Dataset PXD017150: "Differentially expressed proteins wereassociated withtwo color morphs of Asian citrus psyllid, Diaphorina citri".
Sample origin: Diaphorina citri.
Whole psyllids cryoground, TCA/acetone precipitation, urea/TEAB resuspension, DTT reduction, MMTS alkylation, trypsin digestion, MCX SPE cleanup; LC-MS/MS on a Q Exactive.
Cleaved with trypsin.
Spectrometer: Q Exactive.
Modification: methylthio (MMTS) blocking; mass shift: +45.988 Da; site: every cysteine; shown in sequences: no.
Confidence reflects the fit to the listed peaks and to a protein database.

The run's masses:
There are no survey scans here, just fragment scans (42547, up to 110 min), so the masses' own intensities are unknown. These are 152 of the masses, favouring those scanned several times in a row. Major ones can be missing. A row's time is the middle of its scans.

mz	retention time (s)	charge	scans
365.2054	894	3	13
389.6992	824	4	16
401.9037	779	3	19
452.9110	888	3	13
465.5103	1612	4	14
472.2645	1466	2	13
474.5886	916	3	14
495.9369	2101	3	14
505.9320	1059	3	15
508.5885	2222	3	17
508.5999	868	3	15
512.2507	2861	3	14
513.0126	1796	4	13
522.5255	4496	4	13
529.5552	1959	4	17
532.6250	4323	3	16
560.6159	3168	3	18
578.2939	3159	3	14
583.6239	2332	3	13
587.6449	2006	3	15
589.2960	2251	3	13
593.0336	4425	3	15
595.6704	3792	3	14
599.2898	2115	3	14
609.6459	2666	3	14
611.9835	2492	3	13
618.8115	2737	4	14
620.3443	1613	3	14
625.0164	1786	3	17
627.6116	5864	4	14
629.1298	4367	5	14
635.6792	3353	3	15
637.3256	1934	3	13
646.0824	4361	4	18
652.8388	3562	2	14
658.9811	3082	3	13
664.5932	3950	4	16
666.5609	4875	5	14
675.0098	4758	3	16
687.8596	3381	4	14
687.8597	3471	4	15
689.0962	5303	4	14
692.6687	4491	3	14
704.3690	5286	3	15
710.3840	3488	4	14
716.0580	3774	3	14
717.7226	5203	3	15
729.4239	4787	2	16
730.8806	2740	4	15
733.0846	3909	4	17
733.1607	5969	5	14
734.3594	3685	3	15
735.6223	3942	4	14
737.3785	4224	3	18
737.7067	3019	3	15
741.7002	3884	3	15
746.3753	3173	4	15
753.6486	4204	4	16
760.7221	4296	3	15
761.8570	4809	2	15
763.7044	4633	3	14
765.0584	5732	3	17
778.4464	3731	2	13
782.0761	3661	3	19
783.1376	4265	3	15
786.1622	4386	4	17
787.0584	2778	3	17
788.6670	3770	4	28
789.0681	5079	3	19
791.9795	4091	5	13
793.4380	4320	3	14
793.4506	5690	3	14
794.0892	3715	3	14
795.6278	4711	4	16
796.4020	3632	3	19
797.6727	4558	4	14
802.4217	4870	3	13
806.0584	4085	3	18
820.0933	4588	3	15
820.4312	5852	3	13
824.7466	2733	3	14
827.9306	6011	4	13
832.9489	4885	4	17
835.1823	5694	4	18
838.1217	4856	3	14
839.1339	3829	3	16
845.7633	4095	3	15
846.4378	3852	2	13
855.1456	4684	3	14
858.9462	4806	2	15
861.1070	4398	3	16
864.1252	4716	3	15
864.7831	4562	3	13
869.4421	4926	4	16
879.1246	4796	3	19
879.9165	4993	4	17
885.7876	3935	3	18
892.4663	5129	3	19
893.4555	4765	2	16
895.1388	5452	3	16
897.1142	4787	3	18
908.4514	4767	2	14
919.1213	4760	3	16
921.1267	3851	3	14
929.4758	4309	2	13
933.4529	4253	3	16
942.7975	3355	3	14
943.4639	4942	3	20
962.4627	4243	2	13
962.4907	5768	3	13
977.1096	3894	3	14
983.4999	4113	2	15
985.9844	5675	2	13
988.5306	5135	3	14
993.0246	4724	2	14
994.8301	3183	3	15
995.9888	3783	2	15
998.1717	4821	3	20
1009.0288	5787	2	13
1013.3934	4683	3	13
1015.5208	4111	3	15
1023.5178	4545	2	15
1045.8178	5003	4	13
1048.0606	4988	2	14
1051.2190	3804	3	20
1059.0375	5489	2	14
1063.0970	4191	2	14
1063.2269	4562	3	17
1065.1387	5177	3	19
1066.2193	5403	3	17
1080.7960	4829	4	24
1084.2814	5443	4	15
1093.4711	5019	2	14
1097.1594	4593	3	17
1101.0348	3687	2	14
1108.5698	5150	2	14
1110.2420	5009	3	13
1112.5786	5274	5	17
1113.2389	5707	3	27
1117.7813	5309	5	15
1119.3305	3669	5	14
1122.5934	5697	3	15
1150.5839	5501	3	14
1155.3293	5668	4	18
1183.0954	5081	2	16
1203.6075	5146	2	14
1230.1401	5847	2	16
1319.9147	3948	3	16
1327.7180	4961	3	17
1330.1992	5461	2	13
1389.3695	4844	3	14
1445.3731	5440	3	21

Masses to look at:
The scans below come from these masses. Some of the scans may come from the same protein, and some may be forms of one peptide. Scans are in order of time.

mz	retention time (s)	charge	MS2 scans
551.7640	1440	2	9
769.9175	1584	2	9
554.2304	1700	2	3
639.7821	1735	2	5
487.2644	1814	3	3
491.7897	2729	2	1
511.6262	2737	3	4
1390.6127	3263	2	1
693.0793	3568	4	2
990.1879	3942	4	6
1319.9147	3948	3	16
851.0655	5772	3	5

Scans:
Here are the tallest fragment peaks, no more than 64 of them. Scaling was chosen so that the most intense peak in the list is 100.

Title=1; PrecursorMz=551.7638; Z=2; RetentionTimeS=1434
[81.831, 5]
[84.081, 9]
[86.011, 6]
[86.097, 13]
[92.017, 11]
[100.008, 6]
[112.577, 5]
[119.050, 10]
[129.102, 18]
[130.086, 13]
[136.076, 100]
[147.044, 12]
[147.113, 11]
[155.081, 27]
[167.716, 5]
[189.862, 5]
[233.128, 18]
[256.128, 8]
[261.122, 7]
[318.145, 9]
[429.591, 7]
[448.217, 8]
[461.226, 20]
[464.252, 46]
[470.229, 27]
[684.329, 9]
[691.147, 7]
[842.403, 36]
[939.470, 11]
Possible sequences:
- YPGTGYPGYK: 99%
From: Prisilkin-39-like (LOC103518540, A0A1S3DIT0)
Interpreted peaks:
ion	m/z
y(1)+	147.113
y(4)+	464.252
y(6)+	684.329
y(8)+	842.403
y(9)+	939.470
y(9)++	470.229
b(2)+	261.122
b(3)+	318.145
y(1)-H2O+	129.102
y(1)-NH3+	130.086
y(9)-H2O++	461.226
a(2)+	233.128
int PG	155.081
int PGT	256.128
imm. K-NH3	84.081
imm. Y	136.076

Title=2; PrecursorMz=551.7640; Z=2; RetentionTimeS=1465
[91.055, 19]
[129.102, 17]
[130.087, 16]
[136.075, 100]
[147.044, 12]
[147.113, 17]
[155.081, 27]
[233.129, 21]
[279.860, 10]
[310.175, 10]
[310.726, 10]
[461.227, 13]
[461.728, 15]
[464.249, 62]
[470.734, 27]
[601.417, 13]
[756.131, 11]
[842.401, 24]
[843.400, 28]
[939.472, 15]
Same precursor as scan 1. Recurring here: that scan's y(1)+, y(4)+ and y(8)+.
Possible sequences:
- YPGTGYPGYK: 99%
From: Prisilkin-39-like (LOC103518540, A0A1S3DIT0)
Interpreted peaks:
ion	m/z
y(1)+	147.113
y(2)+	310.175
y(4)+	464.249
y(8)+	842.401
y(1)-H2O+	129.102
y(1)-NH3+	130.087
y(9)-H2O++	461.227
a(2)+	233.129
int PG	155.081
imm. Y	136.075
y(9)-H2O++ isotope	461.728

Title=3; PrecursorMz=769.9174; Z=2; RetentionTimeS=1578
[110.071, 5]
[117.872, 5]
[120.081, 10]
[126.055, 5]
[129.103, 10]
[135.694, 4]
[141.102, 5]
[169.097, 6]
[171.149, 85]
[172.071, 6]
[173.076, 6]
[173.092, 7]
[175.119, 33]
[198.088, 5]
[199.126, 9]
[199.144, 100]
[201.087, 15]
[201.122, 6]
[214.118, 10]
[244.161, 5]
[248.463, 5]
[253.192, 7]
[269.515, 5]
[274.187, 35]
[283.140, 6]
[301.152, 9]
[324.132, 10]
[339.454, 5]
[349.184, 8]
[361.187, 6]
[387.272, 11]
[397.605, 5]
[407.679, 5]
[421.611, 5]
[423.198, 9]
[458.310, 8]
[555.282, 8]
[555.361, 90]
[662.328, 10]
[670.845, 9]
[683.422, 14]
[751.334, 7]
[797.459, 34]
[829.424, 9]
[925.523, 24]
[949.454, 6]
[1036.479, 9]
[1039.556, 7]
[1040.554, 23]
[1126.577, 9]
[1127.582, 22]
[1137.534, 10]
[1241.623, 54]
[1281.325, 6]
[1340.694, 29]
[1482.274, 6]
Possible sequences: no peptide assigned

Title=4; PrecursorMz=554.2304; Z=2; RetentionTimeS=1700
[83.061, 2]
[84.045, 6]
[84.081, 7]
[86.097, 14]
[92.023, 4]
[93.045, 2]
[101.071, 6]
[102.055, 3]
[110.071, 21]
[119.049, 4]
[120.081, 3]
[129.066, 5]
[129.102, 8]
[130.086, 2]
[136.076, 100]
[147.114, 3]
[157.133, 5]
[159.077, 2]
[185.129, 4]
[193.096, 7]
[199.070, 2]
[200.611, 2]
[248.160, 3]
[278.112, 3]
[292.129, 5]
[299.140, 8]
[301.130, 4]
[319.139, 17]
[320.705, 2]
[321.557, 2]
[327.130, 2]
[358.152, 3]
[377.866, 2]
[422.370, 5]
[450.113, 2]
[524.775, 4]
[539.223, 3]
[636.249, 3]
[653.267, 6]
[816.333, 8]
Possible sequences:
- AGYYNGYHY: 99%
From: Prisilkin-39-like (LOC103518540, A0A1S3DIT0)
Interpreted peaks:
ion	m/z
y(2)+	319.139
y(4)+	539.223
y(5)+	653.267
y(6)+	816.333
b(2)+	129.066
b(3)+	292.129
y(2)-H2O+	301.130
y(5)-NH3+	636.249
a(2)+	101.071
int YN	278.112
int GYH	358.152
imm. H	110.071
imm. Y	136.076

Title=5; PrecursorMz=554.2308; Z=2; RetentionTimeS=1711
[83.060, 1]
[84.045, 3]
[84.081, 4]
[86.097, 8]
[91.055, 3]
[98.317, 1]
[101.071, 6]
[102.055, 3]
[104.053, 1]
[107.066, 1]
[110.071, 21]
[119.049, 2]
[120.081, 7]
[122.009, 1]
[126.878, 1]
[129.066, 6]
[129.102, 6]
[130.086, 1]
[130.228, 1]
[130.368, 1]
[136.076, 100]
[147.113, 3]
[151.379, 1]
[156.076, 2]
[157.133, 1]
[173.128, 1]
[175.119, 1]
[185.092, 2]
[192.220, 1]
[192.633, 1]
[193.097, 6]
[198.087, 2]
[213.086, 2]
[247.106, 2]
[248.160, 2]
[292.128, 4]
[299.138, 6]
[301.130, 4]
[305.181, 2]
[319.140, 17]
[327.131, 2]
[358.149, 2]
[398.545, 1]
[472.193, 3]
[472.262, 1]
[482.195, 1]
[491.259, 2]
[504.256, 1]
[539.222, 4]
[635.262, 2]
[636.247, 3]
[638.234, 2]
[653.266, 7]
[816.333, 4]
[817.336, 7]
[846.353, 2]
The same precursor as scan 4 and at about the same time. Shared peaks include scan 4's b(2)+, b(3)+, y(2)+, y(4)+, y(5)+ and y(6)+.
Possible sequences:
- AGYYNGYHY: 99%
From: Prisilkin-39-like (LOC103518540, A0A1S3DIT0)
Interpreted peaks:
ion	m/z
y(2)+	319.140
y(3)+	482.195
y(4)+	539.222
y(5)+	653.266
y(6)+	816.333
b(2)+	129.066
b(3)+	292.128
y(2)-H2O+	301.130
y(5)-NH3+	636.247
a(2)+	101.071
int YY-CO	299.138
int YY	327.131
int GYH	358.149
int NGYH	472.193
imm. H	110.071
imm. Y	136.076

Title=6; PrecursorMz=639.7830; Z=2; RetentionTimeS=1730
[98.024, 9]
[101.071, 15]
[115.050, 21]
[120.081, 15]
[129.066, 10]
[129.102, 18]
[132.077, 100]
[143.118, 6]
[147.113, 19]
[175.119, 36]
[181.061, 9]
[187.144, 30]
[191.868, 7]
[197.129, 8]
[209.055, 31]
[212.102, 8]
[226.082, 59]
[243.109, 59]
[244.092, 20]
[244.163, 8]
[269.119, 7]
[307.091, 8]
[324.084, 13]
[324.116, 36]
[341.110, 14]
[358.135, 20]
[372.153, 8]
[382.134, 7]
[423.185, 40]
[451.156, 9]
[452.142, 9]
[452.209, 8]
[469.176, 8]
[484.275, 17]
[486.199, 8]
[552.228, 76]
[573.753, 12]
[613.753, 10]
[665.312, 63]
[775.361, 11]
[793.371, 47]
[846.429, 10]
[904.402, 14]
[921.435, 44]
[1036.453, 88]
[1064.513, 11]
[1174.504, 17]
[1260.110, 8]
Possible sequences:
- NQDQQIEVCR: 99%
From: NADP-dependent malic enzyme-like (LOC103513943, A0A1S3D965)
Interpreted peaks:
ion	m/z
y(1)+	175.119
y(2)+	324.116
y(3)+	423.185
y(4)+	552.228
y(5)+	665.312
y(6)+	793.371
y(7)+	921.435
y(8)+	1036.453
b(2)+	243.109
b(3)+	358.135
b(4)+	486.199
y(2)-NH3+	307.091
y(6)-H2O+	775.361
y(7)-NH3+	904.402
y(7)-H2O++	452.209
y(9)-H2O++	573.753
b(2)-NH3+	226.082
b(3)-NH3+	341.110
b(4)-NH3+	469.176
int QD	244.092
int QDQ	372.153
imm. Q	101.071

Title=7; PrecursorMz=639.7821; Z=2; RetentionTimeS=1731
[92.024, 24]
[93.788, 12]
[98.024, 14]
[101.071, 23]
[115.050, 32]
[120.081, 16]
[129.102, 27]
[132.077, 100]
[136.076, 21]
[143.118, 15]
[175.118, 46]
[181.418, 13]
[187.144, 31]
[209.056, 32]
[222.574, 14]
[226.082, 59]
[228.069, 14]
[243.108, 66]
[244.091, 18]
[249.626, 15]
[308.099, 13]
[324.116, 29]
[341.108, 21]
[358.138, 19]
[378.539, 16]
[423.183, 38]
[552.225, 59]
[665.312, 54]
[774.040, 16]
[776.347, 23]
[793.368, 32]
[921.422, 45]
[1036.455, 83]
Same precursor as scan 6 and at about the same time. Recurring here: that scan's y(1)+, y(2)+, y(3)+, y(4)+, y(5)+, y(6)+, y(7)+ and y(8)+.
Possible sequences:
- NQDQQIEVCR: 99%
From: NADP-dependent malic enzyme-like (LOC103513943, A0A1S3D965)
Interpreted peaks:
ion	m/z
y(1)+	175.118
y(2)+	324.116
y(3)+	423.183
y(4)+	552.225
y(5)+	665.312
y(6)+	793.368
y(7)+	921.422
y(8)+	1036.455
b(2)+	243.108
b(3)+	358.138
y(6)-NH3+	776.347
b(2)-NH3+	226.082
b(3)-NH3+	341.108
int QD	244.091
imm. Q	101.071

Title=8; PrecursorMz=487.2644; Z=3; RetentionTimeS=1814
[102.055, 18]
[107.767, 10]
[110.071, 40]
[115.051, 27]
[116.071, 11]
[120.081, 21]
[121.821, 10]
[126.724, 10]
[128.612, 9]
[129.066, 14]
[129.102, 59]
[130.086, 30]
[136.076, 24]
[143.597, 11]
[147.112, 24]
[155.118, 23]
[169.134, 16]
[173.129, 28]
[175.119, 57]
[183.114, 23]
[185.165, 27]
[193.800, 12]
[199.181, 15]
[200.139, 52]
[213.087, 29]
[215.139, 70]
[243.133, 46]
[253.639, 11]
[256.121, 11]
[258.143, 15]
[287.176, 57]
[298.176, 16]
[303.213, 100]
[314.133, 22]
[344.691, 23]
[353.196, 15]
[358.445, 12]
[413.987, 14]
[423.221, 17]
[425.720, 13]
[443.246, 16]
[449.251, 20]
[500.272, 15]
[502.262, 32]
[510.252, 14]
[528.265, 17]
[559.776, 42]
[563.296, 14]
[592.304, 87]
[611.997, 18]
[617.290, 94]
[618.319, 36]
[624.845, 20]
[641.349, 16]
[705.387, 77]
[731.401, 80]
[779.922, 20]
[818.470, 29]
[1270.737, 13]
Possible sequences:
- GGPDTTLLLSSDKR: 95%
From: Uncharacterized protein LOC103515448 (LOC103515448, A0A1S3DBV4)
Interpreted peaks:
ion	m/z
y(1)+	175.119
y(2)+	303.213
y(5)+	592.304
y(6)+	705.387
y(6)++	353.196
y(7)+	818.470
y(11)++	624.845
y(12)+++	449.251
b(2)+	115.051
y(2)-NH3++	143.597
int PDT	314.133
int PDTTL	528.265
int PDTTLL	641.349

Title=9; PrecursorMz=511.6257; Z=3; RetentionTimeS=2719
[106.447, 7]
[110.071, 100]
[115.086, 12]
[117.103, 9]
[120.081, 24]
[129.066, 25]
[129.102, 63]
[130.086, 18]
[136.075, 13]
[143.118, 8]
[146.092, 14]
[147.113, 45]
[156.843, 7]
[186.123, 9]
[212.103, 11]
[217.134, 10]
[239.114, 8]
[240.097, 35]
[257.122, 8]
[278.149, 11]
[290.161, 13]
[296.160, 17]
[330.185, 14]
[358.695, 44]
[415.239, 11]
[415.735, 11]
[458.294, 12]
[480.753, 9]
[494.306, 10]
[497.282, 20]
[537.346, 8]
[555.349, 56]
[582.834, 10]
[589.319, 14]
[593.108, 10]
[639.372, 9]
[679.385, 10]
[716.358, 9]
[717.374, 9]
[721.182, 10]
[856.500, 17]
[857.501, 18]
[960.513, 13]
Possible sequences:
- QQLGIHGLMPPTIK: 90%
From: NADP-dependent malic enzyme-like (LOC103513943, A0A1S3D965)
Interpreted peaks:
ion	m/z
y(1)+	147.113
y(4)+	458.294
y(5)+	555.349
y(8)+	856.500
y(9)++	497.282
b(2)+	257.122
y(1)-H2O+	129.102
y(1)-NH3+	130.086
y(5)-H2O+	537.346
b(2)-H2O+	239.114
b(2)-NH3+	240.097
b(6)-H2O++	330.185
b(7)-NH3+	717.374
b(7)-H2O++	358.695
b(8)-H2O++	415.239
b(8)-NH3++	415.735
b(9)-H2O+	960.513
b(9)-H2O++	480.753
int PPT-H2O	278.149
int PPT	296.160
imm. H	110.071
y(8)+ isotope	857.501

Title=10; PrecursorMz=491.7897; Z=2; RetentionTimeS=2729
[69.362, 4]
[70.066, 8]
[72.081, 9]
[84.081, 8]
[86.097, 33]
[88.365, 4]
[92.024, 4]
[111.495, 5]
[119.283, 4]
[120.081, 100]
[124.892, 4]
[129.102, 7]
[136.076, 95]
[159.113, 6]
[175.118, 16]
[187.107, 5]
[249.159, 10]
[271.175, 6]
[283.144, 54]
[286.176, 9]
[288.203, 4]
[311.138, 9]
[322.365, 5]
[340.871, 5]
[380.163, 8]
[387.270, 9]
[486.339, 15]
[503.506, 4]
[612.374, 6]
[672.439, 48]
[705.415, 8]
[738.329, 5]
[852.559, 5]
Possible sequences:
- FYSVVVLR: 99%
From: Uncharacterized protein LOC103515448 (LOC103515448, A0A1S3DBV4)
Interpreted peaks:
ion	m/z
y(1)+	175.118
y(2)+	288.203
y(3)+	387.270
y(4)+	486.339
y(6)+	672.439
b(2)+	311.138
y(2)-NH3+	271.175
b(3)-H2O+	380.163
a(2)+	283.144
int SV-CO	159.113
int SV	187.107
int SVV	286.176
imm. V	72.081
imm. L/I	86.097
imm. F	120.081
imm. Y	136.076

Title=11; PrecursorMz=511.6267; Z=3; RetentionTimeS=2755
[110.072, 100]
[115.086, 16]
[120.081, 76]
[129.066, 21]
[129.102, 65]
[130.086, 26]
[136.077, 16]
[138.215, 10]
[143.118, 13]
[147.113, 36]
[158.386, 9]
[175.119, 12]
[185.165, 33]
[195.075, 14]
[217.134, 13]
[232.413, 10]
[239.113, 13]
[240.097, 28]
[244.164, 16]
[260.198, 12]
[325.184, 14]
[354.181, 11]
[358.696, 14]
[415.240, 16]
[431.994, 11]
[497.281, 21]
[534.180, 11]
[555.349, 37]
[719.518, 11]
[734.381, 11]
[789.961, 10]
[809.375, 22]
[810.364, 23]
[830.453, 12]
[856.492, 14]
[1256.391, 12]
Same precursor as scan 9. The peaks in common include scan 9's y(1)+, y(5)+, y(8)+ and y(9)++.
Possible sequences:
- QQLGIHGLMPPTIK: 90%
From: NADP-dependent malic enzyme-like (LOC103513943, A0A1S3D965)
Interpreted peaks:
ion	m/z
y(1)+	147.113
y(2)+	260.198
y(5)+	555.349
y(8)+	856.492
y(9)++	497.281
y(1)-H2O+	129.102
y(1)-NH3+	130.086
b(2)-H2O+	239.113
b(2)-NH3+	240.097
b(7)-H2O++	358.696
b(8)-NH3+	830.453
b(8)-H2O++	415.240
imm. H	110.072

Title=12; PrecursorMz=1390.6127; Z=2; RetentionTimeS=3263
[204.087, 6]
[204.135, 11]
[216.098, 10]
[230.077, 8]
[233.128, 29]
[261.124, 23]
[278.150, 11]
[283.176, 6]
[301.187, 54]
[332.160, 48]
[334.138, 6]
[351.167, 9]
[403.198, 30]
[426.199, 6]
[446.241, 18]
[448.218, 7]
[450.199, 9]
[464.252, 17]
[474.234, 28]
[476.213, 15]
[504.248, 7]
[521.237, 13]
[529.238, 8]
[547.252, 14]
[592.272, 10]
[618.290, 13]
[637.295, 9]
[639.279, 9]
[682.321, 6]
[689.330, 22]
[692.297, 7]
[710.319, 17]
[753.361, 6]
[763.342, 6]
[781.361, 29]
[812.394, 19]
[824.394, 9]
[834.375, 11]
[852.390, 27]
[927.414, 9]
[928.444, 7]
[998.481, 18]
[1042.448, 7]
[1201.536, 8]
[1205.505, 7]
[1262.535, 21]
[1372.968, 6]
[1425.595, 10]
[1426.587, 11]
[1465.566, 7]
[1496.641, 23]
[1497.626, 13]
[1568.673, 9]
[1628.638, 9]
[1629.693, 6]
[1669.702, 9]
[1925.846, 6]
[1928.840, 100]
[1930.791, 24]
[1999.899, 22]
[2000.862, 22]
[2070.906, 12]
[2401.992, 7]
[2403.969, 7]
Possible sequences:
- SGAYPYAAAPYTAAYGYDDGQYYPGK: 99%
From: Prisilkin-39-like (LOC103518540, A0A1S3DIT0)
Interpreted peaks:
ion	m/z
y(2)+	204.135
y(3)+	301.187
y(4)+	464.252
y(7)+	812.394
y(8)+	927.414
y(9)+	1042.448
y(10)+	1205.505
y(11)+	1262.535
y(12)+	1425.595
y(13)+	1496.641
y(17)+	1928.840
y(18)+	1999.899
y(19)+	2070.906
y(22)++	1201.536
b(3)+	216.098
b(5)+	476.213
b(6)+	639.279
b(7)+	710.319
b(8)+	781.361
b(9)+	852.390
y(3)-H2O+	283.176
y(4)-H2O+	446.241
b(7)-H2O+	692.297
b(8)-H2O+	763.342
b(9)-H2O+	834.375
a(5)+	448.218
a(7)+	682.321
a(8)+	753.361
a(9)+	824.394
int YP-CO	233.128
int YP	261.124
int AYP	332.160
int PYAA	403.198
int PYAAA	474.234
int PYTAA	504.248
y(12)+ isotope	1426.587

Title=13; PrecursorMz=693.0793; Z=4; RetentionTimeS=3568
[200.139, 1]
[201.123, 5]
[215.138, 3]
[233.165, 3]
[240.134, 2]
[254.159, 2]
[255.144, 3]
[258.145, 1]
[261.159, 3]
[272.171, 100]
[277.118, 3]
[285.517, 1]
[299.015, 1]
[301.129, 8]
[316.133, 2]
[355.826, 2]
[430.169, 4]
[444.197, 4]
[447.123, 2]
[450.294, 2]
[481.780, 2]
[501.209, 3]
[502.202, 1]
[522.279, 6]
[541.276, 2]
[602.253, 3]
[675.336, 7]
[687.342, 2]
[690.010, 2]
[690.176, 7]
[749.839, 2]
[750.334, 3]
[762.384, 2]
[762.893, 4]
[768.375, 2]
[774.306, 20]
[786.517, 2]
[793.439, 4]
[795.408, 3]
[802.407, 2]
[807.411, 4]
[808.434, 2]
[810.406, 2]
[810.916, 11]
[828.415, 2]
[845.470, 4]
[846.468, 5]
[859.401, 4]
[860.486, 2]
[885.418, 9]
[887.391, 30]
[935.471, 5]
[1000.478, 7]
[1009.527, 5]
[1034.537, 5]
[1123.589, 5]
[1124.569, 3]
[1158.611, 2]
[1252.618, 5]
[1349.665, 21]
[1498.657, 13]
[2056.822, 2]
Possible sequences:
- YHEATGDIICPSMVQGIDHIRDPR: 90%
From: NADP-dependent malic enzyme-like (LOC103513943, A0A1S3D965)
Interpreted peaks:
ion	m/z
y(2)+	272.171
y(6)+	793.439
y(13)++	762.384
y(14)++	810.916
y(15)++	885.418
b(2)+	301.129
b(3)+	430.169
b(4)+	501.209
b(5)+	602.253
b(7)+	774.306
b(8)+	887.391
b(8)++	444.197
b(9)+	1000.478
y(2)-H2O+	254.159
y(2)-NH3+	255.144
y(14)-NH3++	802.407
int PSM	316.133
int DHIR	522.279

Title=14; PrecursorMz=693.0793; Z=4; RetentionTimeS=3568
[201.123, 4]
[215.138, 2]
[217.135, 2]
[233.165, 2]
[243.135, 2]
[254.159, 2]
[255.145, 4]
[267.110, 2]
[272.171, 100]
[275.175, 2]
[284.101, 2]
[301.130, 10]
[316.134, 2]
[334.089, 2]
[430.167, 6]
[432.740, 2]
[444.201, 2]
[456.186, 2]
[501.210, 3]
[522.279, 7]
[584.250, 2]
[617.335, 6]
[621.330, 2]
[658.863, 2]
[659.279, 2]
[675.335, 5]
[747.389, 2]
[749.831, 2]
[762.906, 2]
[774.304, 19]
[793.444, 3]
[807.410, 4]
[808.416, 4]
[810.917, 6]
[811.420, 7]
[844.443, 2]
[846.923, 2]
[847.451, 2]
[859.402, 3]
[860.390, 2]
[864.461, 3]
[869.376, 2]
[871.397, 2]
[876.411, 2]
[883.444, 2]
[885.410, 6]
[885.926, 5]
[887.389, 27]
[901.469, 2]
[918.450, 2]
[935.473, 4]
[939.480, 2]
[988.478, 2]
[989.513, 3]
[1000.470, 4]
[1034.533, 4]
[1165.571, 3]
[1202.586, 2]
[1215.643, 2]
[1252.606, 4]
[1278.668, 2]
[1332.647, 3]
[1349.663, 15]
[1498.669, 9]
The same precursor as scan 13 and at about the same time. Recurring here: scan 13's b(7)+, b(8)+, b(8)++, b(9)+, y(2)+, y(6)+, y(14)++ and y(15)++.
Possible sequences:
- YHEATGDIICPSMVQGIDHIRDPR: 90%
From: NADP-dependent malic enzyme-like (LOC103513943, A0A1S3D965)
Interpreted peaks:
ion	m/z
y(2)+	272.171
y(6)+	793.444
y(14)++	810.917
y(15)++	885.410
b(2)+	301.130
b(3)+	430.167
b(4)+	501.210
b(6)+	659.279
b(7)+	774.304
b(8)+	887.389
b(8)++	444.201
b(9)+	1000.470
y(2)-H2O+	254.159
y(2)-NH3+	255.145
y(15)-H2O++	876.411
b(5)-H2O+	584.250
b(8)-H2O+	869.376
int HE	267.110
int PSM	316.134
int CPS	334.089
int DHIR	522.279
y(14)++ isotope	811.420

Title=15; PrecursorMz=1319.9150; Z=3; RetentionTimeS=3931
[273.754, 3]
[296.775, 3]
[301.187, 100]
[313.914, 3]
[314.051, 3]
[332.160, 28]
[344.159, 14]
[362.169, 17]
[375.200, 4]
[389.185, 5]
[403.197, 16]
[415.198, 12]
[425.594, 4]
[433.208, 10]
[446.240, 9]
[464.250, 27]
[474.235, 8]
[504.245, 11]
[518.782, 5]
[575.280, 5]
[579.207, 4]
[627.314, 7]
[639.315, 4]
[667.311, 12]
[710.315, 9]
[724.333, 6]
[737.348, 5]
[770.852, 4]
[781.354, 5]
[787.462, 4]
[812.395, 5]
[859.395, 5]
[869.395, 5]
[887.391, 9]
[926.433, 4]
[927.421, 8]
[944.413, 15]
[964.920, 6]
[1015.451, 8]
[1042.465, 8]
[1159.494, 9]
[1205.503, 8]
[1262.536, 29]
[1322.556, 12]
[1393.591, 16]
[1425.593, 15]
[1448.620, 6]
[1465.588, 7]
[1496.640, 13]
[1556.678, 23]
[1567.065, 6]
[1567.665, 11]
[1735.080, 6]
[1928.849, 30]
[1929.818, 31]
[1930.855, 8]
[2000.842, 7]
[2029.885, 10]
Compared with scan 12, the neutral mass is about 1177.51 Da heavier. The peaks in common include that scan's y(7)+, y(8)+, y(9)+, y(10)+, y(11)+, y(12)+, y(13)+ and y(17)+. Shifted by that mass: that scan's b(3)+ to 1393.591 (b(14)+ here), b(9)+ to 2029.885 (b(20)+ here).
Possible sequences:
- AYPYTAGYGAYSGAYPYAAAPYTAAYGYDDGQYYPGK: 95%
From: Prisilkin-39-like (LOC103518540, A0A1S3DIT0)
Interpreted peaks:
ion	m/z
y(3)+	301.187
y(4)+	464.250
y(5)+	627.314
y(7)+	812.395
y(8)+	927.421
y(9)+	1042.465
y(10)+	1205.503
y(11)+	1262.536
y(12)+	1425.593
y(13)+	1496.640
y(14)+	1567.665
y(17)+	1928.849
y(17)++	964.920
b(3)+	332.160
b(6)+	667.311
b(7)+	724.333
b(8)+	887.391
b(9)+	944.413
b(10)+	1015.451
b(13)+	1322.556
b(14)+	1393.591
b(15)+	1556.678
b(20)+	2029.885
y(4)-H2O+	446.240
b(8)-H2O+	869.395
a(6)+	639.315
a(8)+	859.395
int PYT-H2O	344.159
int PYT	362.169
int PYAA	403.197
int PYTA	433.208
int PYAAA	474.235
int PYTAA	504.245

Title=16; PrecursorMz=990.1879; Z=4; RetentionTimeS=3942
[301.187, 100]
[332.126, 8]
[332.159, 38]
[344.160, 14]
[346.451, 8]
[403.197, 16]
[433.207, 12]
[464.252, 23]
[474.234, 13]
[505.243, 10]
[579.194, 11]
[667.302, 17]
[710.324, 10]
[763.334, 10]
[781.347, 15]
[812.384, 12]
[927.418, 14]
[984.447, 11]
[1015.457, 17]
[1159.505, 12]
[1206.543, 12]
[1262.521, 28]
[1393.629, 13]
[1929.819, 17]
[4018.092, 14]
Same neutral mass as scan 15, in a different charge state and at about the same time. Recurring here: scan 15's b(3)+, b(6)+, b(10)+, y(3)+, y(4)+, y(7)+, y(8)+ and y(11)+.
Possible sequences:
- AYPYTAGYGAYSGAYPYAAAPYTAAYGYDDGQYYPGK: 90%
From: Prisilkin-39-like (LOC103518540, A0A1S3DIT0)
Interpreted peaks:
ion	m/z
y(3)+	301.187
y(4)+	464.252
y(7)+	812.384
y(8)+	927.418
y(11)+	1262.521
b(3)+	332.159
b(6)+	667.302
b(10)+	1015.457
b(14)+	1393.629
int PYAA	403.197
int PYTA	433.207
int PYAAA	474.234

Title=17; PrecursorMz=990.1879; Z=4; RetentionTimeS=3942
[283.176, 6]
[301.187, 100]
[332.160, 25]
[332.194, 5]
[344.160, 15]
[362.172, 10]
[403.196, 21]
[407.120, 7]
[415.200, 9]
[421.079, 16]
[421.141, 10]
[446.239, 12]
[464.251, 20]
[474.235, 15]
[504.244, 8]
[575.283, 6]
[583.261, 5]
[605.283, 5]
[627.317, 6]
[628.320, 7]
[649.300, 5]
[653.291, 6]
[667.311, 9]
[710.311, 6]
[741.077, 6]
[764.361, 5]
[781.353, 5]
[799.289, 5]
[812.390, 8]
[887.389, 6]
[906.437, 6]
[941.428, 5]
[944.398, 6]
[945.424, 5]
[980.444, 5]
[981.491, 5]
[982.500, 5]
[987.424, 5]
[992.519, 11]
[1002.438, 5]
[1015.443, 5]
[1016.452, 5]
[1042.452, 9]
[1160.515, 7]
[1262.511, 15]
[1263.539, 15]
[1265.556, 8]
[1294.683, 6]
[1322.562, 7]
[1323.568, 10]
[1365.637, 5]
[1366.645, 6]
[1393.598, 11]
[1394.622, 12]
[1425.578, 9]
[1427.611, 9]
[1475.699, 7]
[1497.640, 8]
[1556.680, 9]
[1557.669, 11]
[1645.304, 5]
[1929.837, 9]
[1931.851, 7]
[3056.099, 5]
Same precursor as scan 16 and at about the same time. Shared peaks include scan 16's b(3)+, b(6)+, b(10)+, b(14)+, y(3)+, y(4)+, y(7)+ and y(11)+.
Possible sequences:
- AYPYTAGYGAYSGAYPYAAAPYTAAYGYDDGQYYPGK: 90%
From: Prisilkin-39-like (LOC103518540, A0A1S3DIT0)
Interpreted peaks:
ion	m/z
y(3)+	301.187
y(4)+	464.251
y(5)+	627.317
y(7)+	812.390
y(9)+	1042.452
y(11)+	1262.511
y(12)+	1425.578
b(3)+	332.160
b(6)+	667.311
b(8)+	887.389
b(9)+	944.398
b(10)+	1015.443
b(12)+	1265.556
b(13)+	1322.562
b(14)+	1393.598
b(15)+	1556.680
y(3)-H2O+	283.176
y(4)-H2O+	446.239
b(6)-H2O+	649.300
b(11)-H2O+	1160.515
int PYT-H2O	344.160
int PYT	362.172
int PYAA	403.196
int PYAAA	474.235
int PYTAA	504.244
int PYTAGY	653.291
b(10)+ isotope	1016.452
b(13)+ isotope	1323.568

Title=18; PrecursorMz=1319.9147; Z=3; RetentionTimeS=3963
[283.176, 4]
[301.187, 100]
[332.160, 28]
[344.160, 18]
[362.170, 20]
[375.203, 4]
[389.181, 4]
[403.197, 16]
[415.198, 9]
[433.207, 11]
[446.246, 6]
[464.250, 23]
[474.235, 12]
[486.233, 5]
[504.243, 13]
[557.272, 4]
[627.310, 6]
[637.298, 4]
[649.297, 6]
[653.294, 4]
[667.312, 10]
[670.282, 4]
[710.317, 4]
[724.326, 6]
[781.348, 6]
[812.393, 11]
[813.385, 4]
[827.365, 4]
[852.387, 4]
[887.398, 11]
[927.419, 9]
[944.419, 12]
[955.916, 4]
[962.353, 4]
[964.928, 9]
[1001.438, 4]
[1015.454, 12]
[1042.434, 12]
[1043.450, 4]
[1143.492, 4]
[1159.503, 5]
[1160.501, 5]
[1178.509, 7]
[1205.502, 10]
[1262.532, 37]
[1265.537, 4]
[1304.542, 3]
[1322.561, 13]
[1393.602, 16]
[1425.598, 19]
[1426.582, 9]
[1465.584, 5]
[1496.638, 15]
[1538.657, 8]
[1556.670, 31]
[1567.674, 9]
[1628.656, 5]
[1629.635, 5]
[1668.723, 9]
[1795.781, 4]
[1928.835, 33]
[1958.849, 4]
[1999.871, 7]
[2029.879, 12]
Same neutral mass as scan 16, at another charge and at about the same time. Shared peaks include that scan's b(6)+, b(10)+, b(14)+, y(3)+, y(4)+, y(7)+, y(8)+ and y(11)+.
Possible sequences:
- AYPYTAGYGAYSGAYPYAAAPYTAAYGYDDGQYYPGK: 98%
From: Prisilkin-39-like (LOC103518540, A0A1S3DIT0)
Interpreted peaks:
ion	m/z
y(3)+	301.187
y(4)+	464.250
y(5)+	627.310
y(7)+	812.393
y(8)+	927.419
y(9)+	1042.434
y(10)+	1205.502
y(11)+	1262.532
y(12)+	1425.598
y(13)+	1496.638
y(14)+	1567.674
y(15)+	1668.723
y(17)+	1928.835
y(17)++	964.928
y(18)+	1999.871
b(3)+	332.160
b(6)+	667.312
b(7)+	724.326
b(8)+	887.398
b(9)+	944.419
b(10)+	1015.454
b(11)+	1178.509
b(12)+	1265.537
b(13)+	1322.561
b(14)+	1393.602
b(15)+	1556.670
b(19)+	1958.849
b(20)+	2029.879
y(3)-H2O+	283.176
y(17)-H2O++	955.916
b(6)-H2O+	649.297
b(11)-H2O+	1160.501
b(13)-H2O+	1304.542
b(15)-H2O+	1538.657
int PYT-H2O	344.160
int PYT	362.170
int GAYP	389.181
int PYAA	403.197
int PYTA	433.207
int PYAAA	474.235
int PYTAA	504.243
int PYTAGY	653.294

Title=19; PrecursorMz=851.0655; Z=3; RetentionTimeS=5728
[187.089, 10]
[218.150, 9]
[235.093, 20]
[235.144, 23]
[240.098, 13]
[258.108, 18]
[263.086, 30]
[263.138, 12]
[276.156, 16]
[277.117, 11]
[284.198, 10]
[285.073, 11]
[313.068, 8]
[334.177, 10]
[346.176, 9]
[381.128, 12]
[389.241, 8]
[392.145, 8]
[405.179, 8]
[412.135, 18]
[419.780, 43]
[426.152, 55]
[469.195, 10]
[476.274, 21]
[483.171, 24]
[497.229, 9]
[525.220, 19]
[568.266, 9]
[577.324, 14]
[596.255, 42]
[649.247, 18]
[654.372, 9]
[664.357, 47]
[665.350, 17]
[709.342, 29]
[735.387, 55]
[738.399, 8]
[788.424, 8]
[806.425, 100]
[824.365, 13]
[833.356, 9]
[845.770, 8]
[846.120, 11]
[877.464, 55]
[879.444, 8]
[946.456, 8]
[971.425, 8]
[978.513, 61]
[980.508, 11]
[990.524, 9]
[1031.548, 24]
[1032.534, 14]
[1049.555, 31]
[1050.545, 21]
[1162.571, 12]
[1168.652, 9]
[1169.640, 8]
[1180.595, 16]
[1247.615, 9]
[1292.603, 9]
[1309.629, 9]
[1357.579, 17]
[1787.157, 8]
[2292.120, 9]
Possible sequences: no confident match

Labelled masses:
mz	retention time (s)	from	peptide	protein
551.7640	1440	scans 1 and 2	YPGTGYPGYK	Prisilkin-39-like (A0A1S3DIT0)
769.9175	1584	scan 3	not assigned	-
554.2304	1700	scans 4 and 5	AGYYNGYHY	Prisilkin-39-like (A0A1S3DIT0)
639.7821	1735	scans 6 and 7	NQDQQIEVCR	NADP-dependent malic enzyme-like (A0A1S3D965)
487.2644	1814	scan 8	GGPDTTLLLSSDKR	Uncharacterized protein LOC103515448 (A0A1S3DBV4)
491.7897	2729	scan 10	FYSVVVLR	Uncharacterized protein LOC103515448 (A0A1S3DBV4)
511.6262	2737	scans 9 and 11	QQLGIHGLMPPTIK	NADP-dependent malic enzyme-like (A0A1S3D965)
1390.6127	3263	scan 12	SGAYPYAAAPYTAAYGYDDGQYYPGK	Prisilkin-39-like (A0A1S3DIT0)
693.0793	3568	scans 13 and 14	YHEATGDIICPSMVQGIDHIRDPR	NADP-dependent malic enzyme-like (A0A1S3D965)
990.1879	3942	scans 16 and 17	AYPYTAGYGAYSGAYPYAAAPYTAAYGYDDGQYYPGK	Prisilkin-39-like (A0A1S3DIT0)
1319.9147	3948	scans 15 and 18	AYPYTAGYGAYSGAYPYAAAPYTAAYGYDDGQYYPGK	Prisilkin-39-like (A0A1S3DIT0)
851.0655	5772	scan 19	not assigned	-

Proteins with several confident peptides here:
- Scans 1, 2, 4, 5, 12, 15, 16, 17 and 18: 4 peptides of Prisilkin-39-like (LOC103518540, A0A1S3DIT0). These scans cover residues 112-167 of its 167 residues.
- Scans 6, 7, 9, 11, 13 and 14: 3 peptides of NADP-dependent malic enzyme-like (LOC103513943, A0A1S3D965). These scans cover residues 38-61 and 74-97 of its 137 residues.
- Scans 8 and 10: 2 peptides of Uncharacterized protein LOC103515448 (LOC103515448, A0A1S3DBV4). These scans cover residues 134-141 and 197-210 of its 227 residues.